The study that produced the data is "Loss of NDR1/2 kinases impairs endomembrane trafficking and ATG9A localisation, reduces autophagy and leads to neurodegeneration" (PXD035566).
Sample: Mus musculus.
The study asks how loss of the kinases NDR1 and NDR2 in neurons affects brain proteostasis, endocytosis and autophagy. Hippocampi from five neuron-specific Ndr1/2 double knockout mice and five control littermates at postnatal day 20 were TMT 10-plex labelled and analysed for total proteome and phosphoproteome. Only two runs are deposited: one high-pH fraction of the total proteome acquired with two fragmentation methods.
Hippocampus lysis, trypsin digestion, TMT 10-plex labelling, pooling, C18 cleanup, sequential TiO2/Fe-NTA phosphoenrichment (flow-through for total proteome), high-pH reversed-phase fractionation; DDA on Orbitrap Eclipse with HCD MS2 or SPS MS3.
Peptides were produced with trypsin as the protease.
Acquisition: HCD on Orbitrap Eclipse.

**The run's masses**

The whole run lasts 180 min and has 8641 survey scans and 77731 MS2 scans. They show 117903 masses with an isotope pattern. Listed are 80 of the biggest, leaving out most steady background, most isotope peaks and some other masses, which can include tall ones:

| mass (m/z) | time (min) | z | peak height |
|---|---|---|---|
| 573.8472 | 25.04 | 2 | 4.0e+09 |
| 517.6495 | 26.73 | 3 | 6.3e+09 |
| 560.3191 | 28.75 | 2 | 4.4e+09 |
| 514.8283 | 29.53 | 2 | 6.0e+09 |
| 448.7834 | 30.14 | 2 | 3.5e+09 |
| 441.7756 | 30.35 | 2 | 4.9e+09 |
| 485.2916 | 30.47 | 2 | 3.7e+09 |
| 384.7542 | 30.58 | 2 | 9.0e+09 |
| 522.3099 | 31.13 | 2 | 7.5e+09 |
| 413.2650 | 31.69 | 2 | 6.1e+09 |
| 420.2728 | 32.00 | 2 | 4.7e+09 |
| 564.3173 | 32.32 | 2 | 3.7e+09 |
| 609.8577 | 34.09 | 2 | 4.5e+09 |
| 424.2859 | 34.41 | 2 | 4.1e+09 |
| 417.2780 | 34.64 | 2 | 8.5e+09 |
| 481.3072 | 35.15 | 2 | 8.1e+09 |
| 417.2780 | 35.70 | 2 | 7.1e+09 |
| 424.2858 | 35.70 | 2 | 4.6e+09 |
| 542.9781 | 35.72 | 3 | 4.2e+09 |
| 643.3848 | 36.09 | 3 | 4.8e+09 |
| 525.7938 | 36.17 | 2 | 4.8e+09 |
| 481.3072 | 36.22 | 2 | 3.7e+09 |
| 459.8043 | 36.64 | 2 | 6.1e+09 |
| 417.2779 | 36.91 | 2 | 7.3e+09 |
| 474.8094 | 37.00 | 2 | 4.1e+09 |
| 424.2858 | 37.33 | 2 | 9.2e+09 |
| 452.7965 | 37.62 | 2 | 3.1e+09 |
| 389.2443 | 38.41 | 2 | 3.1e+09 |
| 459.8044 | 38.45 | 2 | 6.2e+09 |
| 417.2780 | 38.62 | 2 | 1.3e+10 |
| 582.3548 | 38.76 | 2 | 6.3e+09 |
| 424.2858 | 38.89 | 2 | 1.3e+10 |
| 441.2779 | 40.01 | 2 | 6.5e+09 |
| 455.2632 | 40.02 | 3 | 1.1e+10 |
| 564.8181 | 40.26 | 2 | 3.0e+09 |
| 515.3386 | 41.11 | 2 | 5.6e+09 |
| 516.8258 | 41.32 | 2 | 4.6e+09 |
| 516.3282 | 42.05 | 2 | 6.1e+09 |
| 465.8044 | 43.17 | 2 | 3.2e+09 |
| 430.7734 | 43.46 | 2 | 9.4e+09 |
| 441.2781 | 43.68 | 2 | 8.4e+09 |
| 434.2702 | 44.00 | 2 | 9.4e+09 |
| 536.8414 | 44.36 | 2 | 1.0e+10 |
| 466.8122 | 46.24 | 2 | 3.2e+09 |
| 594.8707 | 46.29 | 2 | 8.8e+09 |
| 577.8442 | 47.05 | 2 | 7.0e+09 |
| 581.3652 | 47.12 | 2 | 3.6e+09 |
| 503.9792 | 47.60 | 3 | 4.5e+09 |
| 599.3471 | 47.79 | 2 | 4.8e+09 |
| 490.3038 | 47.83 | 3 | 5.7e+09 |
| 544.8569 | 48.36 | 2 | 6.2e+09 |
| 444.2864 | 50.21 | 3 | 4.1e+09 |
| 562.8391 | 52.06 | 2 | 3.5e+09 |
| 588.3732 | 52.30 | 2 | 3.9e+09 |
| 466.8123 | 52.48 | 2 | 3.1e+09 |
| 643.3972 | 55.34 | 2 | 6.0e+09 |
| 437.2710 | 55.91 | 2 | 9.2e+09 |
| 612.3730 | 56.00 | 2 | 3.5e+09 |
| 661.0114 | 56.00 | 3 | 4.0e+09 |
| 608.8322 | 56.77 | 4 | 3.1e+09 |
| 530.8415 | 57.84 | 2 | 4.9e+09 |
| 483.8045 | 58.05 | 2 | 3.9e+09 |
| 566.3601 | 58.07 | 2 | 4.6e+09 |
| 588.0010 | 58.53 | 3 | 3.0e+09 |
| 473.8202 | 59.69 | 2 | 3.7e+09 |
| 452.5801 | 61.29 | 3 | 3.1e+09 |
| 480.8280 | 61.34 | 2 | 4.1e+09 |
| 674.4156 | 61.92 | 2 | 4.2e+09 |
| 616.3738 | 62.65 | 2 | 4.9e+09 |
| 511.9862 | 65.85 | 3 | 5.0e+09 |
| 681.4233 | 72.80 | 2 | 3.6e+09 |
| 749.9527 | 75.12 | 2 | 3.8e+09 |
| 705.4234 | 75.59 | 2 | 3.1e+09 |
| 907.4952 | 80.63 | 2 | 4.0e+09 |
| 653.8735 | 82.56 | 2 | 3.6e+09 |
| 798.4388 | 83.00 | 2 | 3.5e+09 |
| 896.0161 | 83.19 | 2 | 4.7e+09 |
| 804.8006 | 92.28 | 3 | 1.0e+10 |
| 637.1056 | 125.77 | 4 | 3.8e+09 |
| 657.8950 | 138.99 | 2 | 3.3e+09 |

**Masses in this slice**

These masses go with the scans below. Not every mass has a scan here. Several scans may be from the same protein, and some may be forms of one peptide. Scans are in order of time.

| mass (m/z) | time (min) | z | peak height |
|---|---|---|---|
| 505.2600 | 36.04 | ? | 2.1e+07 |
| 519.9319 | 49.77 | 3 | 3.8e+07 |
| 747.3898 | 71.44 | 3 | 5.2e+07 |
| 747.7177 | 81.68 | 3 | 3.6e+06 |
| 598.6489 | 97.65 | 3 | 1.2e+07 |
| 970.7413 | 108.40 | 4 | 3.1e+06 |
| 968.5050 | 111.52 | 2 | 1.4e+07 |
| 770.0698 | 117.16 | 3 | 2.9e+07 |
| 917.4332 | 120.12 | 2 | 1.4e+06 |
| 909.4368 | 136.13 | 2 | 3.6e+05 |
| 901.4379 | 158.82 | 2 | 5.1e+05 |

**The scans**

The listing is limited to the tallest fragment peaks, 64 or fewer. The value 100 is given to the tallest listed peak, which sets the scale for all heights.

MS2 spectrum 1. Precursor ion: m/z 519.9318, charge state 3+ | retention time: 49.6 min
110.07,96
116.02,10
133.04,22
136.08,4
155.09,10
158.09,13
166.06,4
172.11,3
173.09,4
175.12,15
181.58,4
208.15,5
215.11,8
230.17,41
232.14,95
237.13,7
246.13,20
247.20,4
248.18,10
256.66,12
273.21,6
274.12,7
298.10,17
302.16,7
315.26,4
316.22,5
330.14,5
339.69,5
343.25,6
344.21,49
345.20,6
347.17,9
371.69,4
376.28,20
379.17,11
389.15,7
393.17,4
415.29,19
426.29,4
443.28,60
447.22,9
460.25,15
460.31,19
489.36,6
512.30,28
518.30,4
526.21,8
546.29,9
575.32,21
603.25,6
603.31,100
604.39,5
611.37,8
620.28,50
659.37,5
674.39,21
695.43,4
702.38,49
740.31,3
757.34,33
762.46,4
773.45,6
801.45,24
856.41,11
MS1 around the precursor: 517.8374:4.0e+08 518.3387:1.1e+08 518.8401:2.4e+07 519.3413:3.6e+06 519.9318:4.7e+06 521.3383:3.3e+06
Rank 1: (+229.16)-NVC(+57.02)VVHC(+57.02)LDGR [near certain, 99%]
Protein: Auxilin (Dnajc6, Q80TZ3)
Ions assigned: {"110.07": "H immonium", "133.04": "C(cam) immonium", "158.09": "y(1)-NH3", "175.12": "y(1)", "215.11": "y(2)-NH3", "230.17": "cleaved tag", "232.14": "y(2)", "237.13": "internal VH", "246.13": "internal C(+57.02)L-CO", "274.12": "internal C(+57.02)L", "298.10": "internal HC(+57.02)", "316.22": "a(1)", "330.14": "y(3)-NH3", "344.21": "b(1)", "347.17": "y(3)", "379.17": "y(6)²⁺", "389.15": "internal C(+57.02)LD", "415.29": "a(2)", "443.28": "b(2)", "460.25": "y(4)", "526.21": "internal HC(+57.02)LD", "575.32": "a(3)", "603.25": "y(5)-NH3", "603.31": "b(3)", "620.28": "y(5)", "674.39": "a(4)", "702.38": "b(4)", "740.31": "y(6)-NH3", "757.34": "y(6)", "773.45": "a(5)", "801.45": "b(5)", "856.41": "y(7)"}

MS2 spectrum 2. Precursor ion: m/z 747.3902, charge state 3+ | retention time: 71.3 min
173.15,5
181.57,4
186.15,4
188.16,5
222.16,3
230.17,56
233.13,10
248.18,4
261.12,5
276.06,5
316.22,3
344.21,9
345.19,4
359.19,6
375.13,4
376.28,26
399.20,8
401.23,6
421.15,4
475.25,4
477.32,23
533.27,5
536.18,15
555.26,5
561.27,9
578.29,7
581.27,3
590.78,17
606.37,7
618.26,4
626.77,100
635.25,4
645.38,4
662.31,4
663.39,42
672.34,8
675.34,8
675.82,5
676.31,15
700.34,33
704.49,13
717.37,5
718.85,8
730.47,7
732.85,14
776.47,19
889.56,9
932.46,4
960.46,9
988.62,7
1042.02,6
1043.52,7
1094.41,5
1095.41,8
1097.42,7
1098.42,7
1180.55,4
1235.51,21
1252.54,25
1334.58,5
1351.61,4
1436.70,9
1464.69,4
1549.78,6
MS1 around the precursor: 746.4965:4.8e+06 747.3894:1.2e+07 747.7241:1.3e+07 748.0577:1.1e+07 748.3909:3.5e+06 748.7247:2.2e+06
Rank 1: (+229.16)-NGC(+57.02)RPYC(+57.02)DVLIGETK(+229.16) [near certain, 99%]
Protein: Auxilin (Dnajc6, Q80TZ3)
Ions assigned: {"230.17": "cleaved tag", "233.13": "internal PY-CO", "261.12": "internal PY", "276.06": "internal C(+57.02)D", "316.22": "a(1)", "344.21": "b(1)", "359.19": "b(4)²⁺", "375.13": "internal C(+57.02)DV", "376.28": "y(1)", "399.20": "b(5)-NH3²⁺", "401.23": "b(2)", "421.15": "internal PYC(+57.02)", "477.32": "y(2)", "533.27": "a(3)", "536.18": "internal PYC(+57.02)D", "561.27": "b(3)", "606.37": "y(3)", "618.26": "b(8)-NH3²⁺", "626.77": "b(8)²⁺", "635.25": "internal PYC(+57.02)DV", "645.38": "y(4)-H2O", "663.39": "y(4)", "676.31": "b(9)²⁺", "700.34": "b(4)-NH3", "717.37": "b(4)", "732.85": "b(10)²⁺", "776.47": "y(5)", "889.56": "y(6)", "960.46": "b(6)-NH3", "988.62": "y(7)", "1235.51": "b(8)-NH3", "1252.54": "b(8)", "1334.58": "b(9)-NH3", "1351.61": "b(9)", "1436.70": "a(10)", "1464.69": "b(10)"}

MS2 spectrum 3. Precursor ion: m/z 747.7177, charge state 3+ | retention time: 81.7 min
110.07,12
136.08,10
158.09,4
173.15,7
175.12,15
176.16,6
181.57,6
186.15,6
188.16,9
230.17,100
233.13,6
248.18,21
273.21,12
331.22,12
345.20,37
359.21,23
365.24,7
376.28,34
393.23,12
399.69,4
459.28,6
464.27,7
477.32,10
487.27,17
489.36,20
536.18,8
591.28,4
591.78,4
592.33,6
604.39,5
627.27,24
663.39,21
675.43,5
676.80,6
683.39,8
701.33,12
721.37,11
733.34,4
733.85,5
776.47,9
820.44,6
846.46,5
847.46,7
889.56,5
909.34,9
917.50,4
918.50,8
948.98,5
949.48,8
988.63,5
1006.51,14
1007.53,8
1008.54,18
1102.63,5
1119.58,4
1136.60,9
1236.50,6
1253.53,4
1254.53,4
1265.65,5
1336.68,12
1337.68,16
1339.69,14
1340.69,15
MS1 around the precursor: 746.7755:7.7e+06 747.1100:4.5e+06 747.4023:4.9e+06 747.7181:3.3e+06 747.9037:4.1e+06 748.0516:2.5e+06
Against scan 2, the neutral mass is about 0.98 Da heavier. Shared peaks include that scan's y(1), y(2), y(4), y(5), y(6) and y(7). Shifted by that mass, divided by the ion's charge: that scan's b(1) to 345.20, b(8) to 1253.53, b(8)²⁺ to 627.27, b(9)²⁺ to 676.80, b(10)²⁺ to 733.34.
Rank 1: (+229.16)-N(+0.98)GC(+57.02)RPYC(+57.02)DVLIGETK(+229.16) [near certain, 99%]
Protein: Auxilin (Dnajc6, Q80TZ3)
Ions assigned: {"136.08": "Y immonium", "230.17": "cleaved tag", "345.20": "b(1)", "376.28": "y(1)", "399.69": "b(5)-NH3²⁺", "477.32": "y(2)", "536.18": "internal PYC(+57.02)D", "627.27": "b(8)²⁺", "663.39": "y(4)", "676.80": "b(9)²⁺", "701.33": "b(4)-NH3", "733.34": "b(10)²⁺", "733.85": "b(10)²⁺+i", "776.47": "y(5)", "889.56": "y(6)", "948.98": "y(14)²⁺", "949.48": "y(14)²⁺+i", "988.63": "y(7)", "1236.50": "b(8)-NH3", "1253.53": "b(8)", "1254.53": "b(8)+i"}

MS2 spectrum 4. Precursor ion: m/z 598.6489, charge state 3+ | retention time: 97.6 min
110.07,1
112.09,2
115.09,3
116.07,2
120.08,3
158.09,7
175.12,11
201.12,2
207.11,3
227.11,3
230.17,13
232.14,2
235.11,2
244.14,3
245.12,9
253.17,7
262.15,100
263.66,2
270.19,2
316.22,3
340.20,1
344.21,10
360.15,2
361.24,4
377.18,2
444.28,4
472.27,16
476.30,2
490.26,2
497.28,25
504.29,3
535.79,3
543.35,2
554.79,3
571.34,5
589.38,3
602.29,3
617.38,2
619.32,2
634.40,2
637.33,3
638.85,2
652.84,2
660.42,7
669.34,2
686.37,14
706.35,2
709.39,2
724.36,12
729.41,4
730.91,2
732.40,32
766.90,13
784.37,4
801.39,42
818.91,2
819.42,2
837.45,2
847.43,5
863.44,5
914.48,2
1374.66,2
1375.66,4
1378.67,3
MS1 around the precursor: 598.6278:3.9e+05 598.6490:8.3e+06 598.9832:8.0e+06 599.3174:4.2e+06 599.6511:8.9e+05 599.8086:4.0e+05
Rank 1: (+229.16)-NQVDDIRSFLDSR [near certain, 99%]
Protein: Auxilin (Dnajc6, Q80TZ3)
Ions assigned: {"112.09": "R-NH3 immonium", "120.08": "F immonium", "158.09": "y(1)-NH3", "175.12": "y(1)", "207.11": "internal SF-CO", "230.17": "cleaved tag", "235.11": "internal SF", "244.14": "y(2)-H2O", "245.12": "y(2)-NH3", "262.15": "y(2)", "270.19": "internal IR", "316.22": "a(1)", "344.21": "b(1)", "360.15": "y(3)-NH3", "377.18": "y(3)", "444.28": "a(2)", "472.27": "b(2)", "490.26": "y(4)", "497.28": "y(8)²⁺", "504.29": "internal IRSF", "535.79": "b(7)²⁺", "543.35": "a(3)", "554.79": "y(9)²⁺", "571.34": "b(3)", "619.32": "y(5)-H2O", "637.33": "y(5)", "652.84": "b(9)²⁺", "669.34": "b(4)-NH3", "686.37": "b(4)", "706.35": "y(6)-H2O", "709.39": "b(10)²⁺", "724.36": "y(6)", "766.90": "b(11)²⁺", "784.37": "b(5)-NH3", "801.39": "b(5)", "863.44": "y(7)-NH3", "914.48": "b(6)"}

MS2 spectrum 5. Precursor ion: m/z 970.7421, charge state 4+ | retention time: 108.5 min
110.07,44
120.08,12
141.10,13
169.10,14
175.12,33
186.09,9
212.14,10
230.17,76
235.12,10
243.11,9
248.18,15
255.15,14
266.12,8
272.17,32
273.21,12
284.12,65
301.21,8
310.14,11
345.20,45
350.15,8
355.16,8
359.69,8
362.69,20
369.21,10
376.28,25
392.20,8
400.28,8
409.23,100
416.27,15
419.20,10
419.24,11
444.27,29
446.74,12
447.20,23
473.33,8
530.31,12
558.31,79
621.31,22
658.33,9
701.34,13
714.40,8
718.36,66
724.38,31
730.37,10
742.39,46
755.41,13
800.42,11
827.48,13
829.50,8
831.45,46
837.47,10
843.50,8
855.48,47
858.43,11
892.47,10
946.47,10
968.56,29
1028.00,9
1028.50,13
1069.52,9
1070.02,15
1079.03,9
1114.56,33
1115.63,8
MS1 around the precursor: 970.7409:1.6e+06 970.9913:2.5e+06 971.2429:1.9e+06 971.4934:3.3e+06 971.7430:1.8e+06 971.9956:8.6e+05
Rank 1: (+229.16)-DVNPSILFSSQQEHQDTLALGGQAPADLPPDHPR [very likely, 90%]
Protein: Auxilin (Dnajc6, Q80TZ3)
Ions assigned: {"110.07": "H immonium", "120.08": "F immonium", "141.10": "internal AP-CO", "169.10": "internal AP", "175.12": "y(1)", "186.09": "internal GQ", "230.17": "cleaved tag", "235.12": "internal HP", "243.11": "internal GGQ", "255.15": "y(2)-NH3", "266.12": "internal HQ", "272.17": "y(2)", "284.12": "internal PAD", "310.14": "internal PPD", "345.20": "b(1)", "350.15": "internal PDH", "355.16": "internal APAD", "359.69": "y(6)²⁺", "392.20": "y(3)-NH3", "409.23": "y(3)", "416.27": "a(2)", "444.27": "b(2)", "447.20": "internal PPDH", "530.31": "a(3)", "558.31": "b(3)", "621.31": "y(5)", "701.34": "y(6)-NH3", "714.40": "a(5)", "718.36": "y(6)", "724.38": "b(5)-H2O", "742.39": "b(5)", "827.48": "a(6)", "831.45": "y(7)", "837.47": "b(6)-H2O", "855.48": "b(6)", "946.47": "y(8)", "968.56": "b(7)", "1028.00": "b(16)²⁺", "1028.50": "b(16)²⁺+i", "1069.52": "b(17)-H2O²⁺", "1070.02": "b(17)-NH3²⁺", "1114.56": "y(10)", "1115.63": "b(8)"}

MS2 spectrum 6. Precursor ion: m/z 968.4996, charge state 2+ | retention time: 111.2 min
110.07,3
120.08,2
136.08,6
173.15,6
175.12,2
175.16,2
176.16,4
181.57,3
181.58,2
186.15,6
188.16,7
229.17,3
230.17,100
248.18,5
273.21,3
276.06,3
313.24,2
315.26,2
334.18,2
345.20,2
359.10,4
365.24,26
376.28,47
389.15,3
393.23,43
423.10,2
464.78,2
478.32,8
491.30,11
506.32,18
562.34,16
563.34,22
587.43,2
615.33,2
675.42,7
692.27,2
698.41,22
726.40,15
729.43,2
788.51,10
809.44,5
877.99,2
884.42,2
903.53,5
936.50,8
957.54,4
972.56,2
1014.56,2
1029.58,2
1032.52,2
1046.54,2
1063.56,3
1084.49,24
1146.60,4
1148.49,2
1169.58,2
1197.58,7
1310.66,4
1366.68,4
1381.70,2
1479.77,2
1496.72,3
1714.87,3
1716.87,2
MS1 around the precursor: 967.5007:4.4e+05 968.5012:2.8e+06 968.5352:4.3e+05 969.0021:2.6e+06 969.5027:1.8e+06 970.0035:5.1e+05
Rank 1: (+229.16)-YLGYM(+15.99)C(+57.02)DLLADK(+229.16) [near certain, 99%]
Protein: Auxilin (Dnajc6, Q80TZ3)
Ions assigned: {"136.08": "Y immonium", "230.17": "cleaved tag", "276.06": "internal C(+57.02)D", "334.18": "internal LGY", "365.24": "a(1)", "376.28": "y(1)", "389.15": "internal C(+57.02)DL", "393.23": "b(1)", "423.10": "internal M(+15.99)C(+57.02)D", "478.32": "a(2)", "491.30": "y(2)", "506.32": "b(2)", "562.34": "y(3)", "563.34": "b(3)", "675.42": "y(4)", "698.41": "a(4)", "726.40": "b(4)", "788.51": "y(5)", "809.44": "b(5)-CH4SO", "903.53": "y(6)", "936.50": "p-CH4SO²⁺", "1046.54": "y(7)-NH3", "1063.56": "y(7)", "1084.49": "b(7)-CH4SO", "1146.60": "y(8)-CH4SO", "1148.49": "b(7)", "1197.58": "b(8)-CH4SO", "1310.66": "b(9)-CH4SO", "1366.68": "y(10)-CH4SO", "1381.70": "b(10)-CH4SO", "1479.77": "y(11)-CH4SO", "1496.72": "b(11)-CH4SO"}

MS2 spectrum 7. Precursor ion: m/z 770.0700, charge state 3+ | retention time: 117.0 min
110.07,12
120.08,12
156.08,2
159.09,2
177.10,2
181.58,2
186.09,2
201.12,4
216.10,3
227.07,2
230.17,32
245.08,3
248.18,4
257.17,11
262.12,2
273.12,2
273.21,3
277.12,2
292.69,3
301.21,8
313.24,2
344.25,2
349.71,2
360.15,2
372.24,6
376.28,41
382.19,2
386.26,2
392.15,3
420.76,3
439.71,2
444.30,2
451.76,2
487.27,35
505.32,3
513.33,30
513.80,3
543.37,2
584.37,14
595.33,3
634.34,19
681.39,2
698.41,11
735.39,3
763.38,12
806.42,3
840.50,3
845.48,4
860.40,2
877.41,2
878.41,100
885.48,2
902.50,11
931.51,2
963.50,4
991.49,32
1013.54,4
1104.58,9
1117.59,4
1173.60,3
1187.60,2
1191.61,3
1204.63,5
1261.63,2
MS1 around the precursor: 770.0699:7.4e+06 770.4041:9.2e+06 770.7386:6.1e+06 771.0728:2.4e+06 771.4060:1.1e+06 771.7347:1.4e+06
Rank 1: (+229.16)-AADFEDLLSSQGFNAHK(+229.16) [near certain, 99%]
Protein: Auxilin (Dnajc6, Q80TZ3)
Ions assigned: {"110.07": "H immonium", "120.08": "F immonium", "186.09": "internal QG", "201.12": "internal LS", "216.10": "internal SQ", "227.07": "internal ED-H2O", "230.17": "cleaved tag", "245.08": "internal ED", "257.17": "y(2)²⁺", "262.12": "internal FN", "273.12": "internal SQG", "273.21": "a(1)", "277.12": "internal FE", "292.69": "y(3)²⁺", "301.21": "b(1)", "344.25": "a(2)", "349.71": "y(4)²⁺", "360.15": "internal SSQG", "372.24": "b(2)", "376.28": "y(1)", "392.15": "internal DFE", "451.76": "y(6)²⁺", "487.27": "b(3)", "513.33": "y(2)", "584.37": "y(3)", "634.34": "b(4)", "681.39": "y(4)-NH3", "698.41": "y(4)", "735.39": "a(5)", "763.38": "b(5)", "845.48": "y(5)", "860.40": "b(6)-H2O", "878.41": "b(6)", "885.48": "y(6)-NH3", "902.50": "y(6)", "963.50": "a(7)", "991.49": "b(7)", "1013.54": "y(7)-NH3", "1104.58": "b(8)", "1117.59": "y(8)", "1173.60": "b(9)-H2O", "1187.60": "y(9)-NH3", "1191.61": "b(9)", "1204.63": "y(9)"}

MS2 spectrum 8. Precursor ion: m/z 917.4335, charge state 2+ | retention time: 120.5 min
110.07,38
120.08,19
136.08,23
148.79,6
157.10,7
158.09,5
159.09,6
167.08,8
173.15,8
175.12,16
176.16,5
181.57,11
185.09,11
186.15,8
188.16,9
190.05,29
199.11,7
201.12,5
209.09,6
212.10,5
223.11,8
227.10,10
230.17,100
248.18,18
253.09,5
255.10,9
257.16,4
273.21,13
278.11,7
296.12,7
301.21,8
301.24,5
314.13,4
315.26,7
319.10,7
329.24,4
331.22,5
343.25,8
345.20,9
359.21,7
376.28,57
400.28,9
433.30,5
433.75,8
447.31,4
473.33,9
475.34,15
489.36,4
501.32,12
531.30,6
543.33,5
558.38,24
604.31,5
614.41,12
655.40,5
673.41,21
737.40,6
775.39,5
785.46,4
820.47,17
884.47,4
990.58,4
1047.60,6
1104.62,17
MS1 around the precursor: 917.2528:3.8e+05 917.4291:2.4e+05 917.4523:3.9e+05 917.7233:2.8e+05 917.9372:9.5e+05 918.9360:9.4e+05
Rank 1: (+42.01)-M(+15.99)EPSYGGGLFDM(+15.99)VK(+229.16) [very likely, 90%]
Protein: Auxilin (Dnajc6, Q80TZ3)
Ions assigned: {"120.08": "F immonium", "136.08": "Y immonium", "190.05": "b(1)", "230.17": "cleaved tag", "255.10": "b(2)-CH4SO", "278.11": "internal YGG", "296.12": "internal EPS-H2O", "314.13": "internal EPS", "319.10": "b(2)", "376.28": "y(1)", "475.34": "y(2)", "558.38": "y(3)-CH4SO", "673.41": "y(4)-CH4SO", "737.40": "y(4)", "820.47": "y(5)-CH4SO", "884.47": "y(5)", "990.58": "y(7)-CH4SO", "1047.60": "y(8)-CH4SO", "1104.62": "y(9)-CH4SO"}

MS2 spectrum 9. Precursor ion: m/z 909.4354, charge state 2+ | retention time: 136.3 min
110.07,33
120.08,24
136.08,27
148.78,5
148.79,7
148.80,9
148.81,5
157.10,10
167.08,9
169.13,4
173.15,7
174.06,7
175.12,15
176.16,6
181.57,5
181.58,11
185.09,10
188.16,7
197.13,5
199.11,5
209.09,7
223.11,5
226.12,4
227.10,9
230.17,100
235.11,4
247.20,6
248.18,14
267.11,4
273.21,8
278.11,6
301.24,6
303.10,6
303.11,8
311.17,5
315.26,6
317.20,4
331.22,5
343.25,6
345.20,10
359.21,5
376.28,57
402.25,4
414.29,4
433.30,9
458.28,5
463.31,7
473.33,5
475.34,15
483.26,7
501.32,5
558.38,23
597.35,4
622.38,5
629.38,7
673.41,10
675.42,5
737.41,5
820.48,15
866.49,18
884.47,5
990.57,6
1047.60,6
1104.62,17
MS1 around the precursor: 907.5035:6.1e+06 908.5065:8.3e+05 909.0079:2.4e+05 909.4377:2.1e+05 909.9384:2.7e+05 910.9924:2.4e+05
Relative to scan 8, the neutral mass is about 16.00 Da lighter. Shared peaks include scan 8's y(1), y(2), y(4) and y(5). Moved by the same mass: that scan's b(1) to 174.06, b(2) to 303.10.
Rank 1: (+42.01)-MEPSYGGGLFDM(+15.99)VK(+229.16) [near certain, 99%]
Protein: Auxilin (Dnajc6, Q80TZ3)
Ions assigned: {"120.08": "F immonium", "136.08": "Y immonium", "174.06": "b(1)", "230.17": "cleaved tag", "278.11": "internal YGG", "303.10": "b(2)", "376.28": "y(1)", "475.34": "y(2)", "558.38": "y(3)-CH4SO", "622.38": "y(3)", "673.41": "y(4)-CH4SO", "737.41": "y(4)", "820.48": "y(5)-CH4SO", "884.47": "y(5)", "990.57": "y(7)-CH4SO", "1047.60": "y(8)-CH4SO", "1104.62": "y(9)-CH4SO"}

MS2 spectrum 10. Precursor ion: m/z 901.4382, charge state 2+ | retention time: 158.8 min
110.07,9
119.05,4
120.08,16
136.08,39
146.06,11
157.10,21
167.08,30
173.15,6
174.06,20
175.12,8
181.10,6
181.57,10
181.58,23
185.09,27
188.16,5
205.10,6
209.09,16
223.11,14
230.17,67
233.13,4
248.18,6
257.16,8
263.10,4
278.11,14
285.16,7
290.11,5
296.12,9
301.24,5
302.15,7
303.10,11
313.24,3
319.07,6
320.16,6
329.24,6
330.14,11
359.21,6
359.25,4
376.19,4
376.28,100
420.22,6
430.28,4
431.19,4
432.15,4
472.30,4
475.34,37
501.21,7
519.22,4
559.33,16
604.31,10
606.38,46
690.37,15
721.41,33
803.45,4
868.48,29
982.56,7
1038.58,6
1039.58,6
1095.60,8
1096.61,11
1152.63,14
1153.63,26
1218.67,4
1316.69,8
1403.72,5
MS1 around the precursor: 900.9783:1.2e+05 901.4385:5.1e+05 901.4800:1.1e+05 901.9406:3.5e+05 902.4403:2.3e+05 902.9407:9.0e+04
Compared with scan 9, this peptide measures about 15.99 Da lighter. Recurring here: that scan's b(1), b(2), y(1) and y(2). Moved by the same mass: scan 9's y(3) to 606.38, y(4) to 721.41, y(5) to 868.48.
Rank 1: (+42.01)-MEPSYGGGLFDMVK(+229.16) [near certain, 99%]
Protein: Auxilin (Dnajc6, Q80TZ3)
Ions assigned: {"120.08": "F immonium", "136.08": "Y immonium", "146.06": "a(1)", "157.10": "internal PS-CO", "167.08": "internal PS-H2O", "174.06": "b(1)", "185.09": "internal PS", "230.17": "cleaved tag", "263.10": "internal FD", "278.11": "internal YGG", "285.16": "internal GGGL", "303.10": "b(2)", "359.25": "y(1)-NH3", "376.19": "internal LFD", "376.28": "y(1)", "475.34": "y(2)", "519.22": "internal PSYGGG", "606.38": "y(3)", "721.41": "y(4)", "868.48": "y(5)", "1038.58": "y(7)", "1039.58": "y(7)+i", "1095.60": "y(8)", "1096.61": "y(8)+i", "1152.63": "y(9)"}

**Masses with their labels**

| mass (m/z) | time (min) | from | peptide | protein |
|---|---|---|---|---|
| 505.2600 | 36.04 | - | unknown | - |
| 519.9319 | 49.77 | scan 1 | (+229.16)-NVC(+57.02)VVHC(+57.02)LDGR | Dnajc6 |
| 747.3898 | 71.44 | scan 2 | (+229.16)-NGC(+57.02)RPYC(+57.02)DVLIGETK(+229.16) | Dnajc6 |
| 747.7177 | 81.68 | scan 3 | (+229.16)-N(+0.98)GC(+57.02)RPYC(+57.02)DVLIGETK(+229.16) | Dnajc6 |
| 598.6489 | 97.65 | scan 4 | (+229.16)-NQVDDIRSFLDSR | Dnajc6 |
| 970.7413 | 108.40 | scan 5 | (+229.16)-DVNPSILFSSQQEHQDTLALGGQAPADLPPDHPR | Dnajc6 |
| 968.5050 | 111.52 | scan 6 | (+229.16)-YLGYM(+15.99)C(+57.02)DLLADK(+229.16) | Dnajc6 |
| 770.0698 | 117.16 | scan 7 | (+229.16)-AADFEDLLSSQGFNAHK(+229.16) | Dnajc6 |
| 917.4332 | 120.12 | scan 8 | (+42.01)-M(+15.99)EPSYGGGLFDM(+15.99)VK(+229.16) | Dnajc6 |
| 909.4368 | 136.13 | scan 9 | (+42.01)-MEPSYGGGLFDM(+15.99)VK(+229.16) | Dnajc6 |
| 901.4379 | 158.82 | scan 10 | (+42.01)-MEPSYGGGLFDMVK(+229.16) | Dnajc6 |

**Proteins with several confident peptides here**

- Scans 1, 2, 3, 4, 5, 6, 7, 8, 9 and 10: 7 peptides of Auxilin (Dnajc6, Q80TZ3). These scans cover residues 39-52, 114-126, 183-193, 236-247, 274-288, 410-443 and 804-820 of its 938 residues.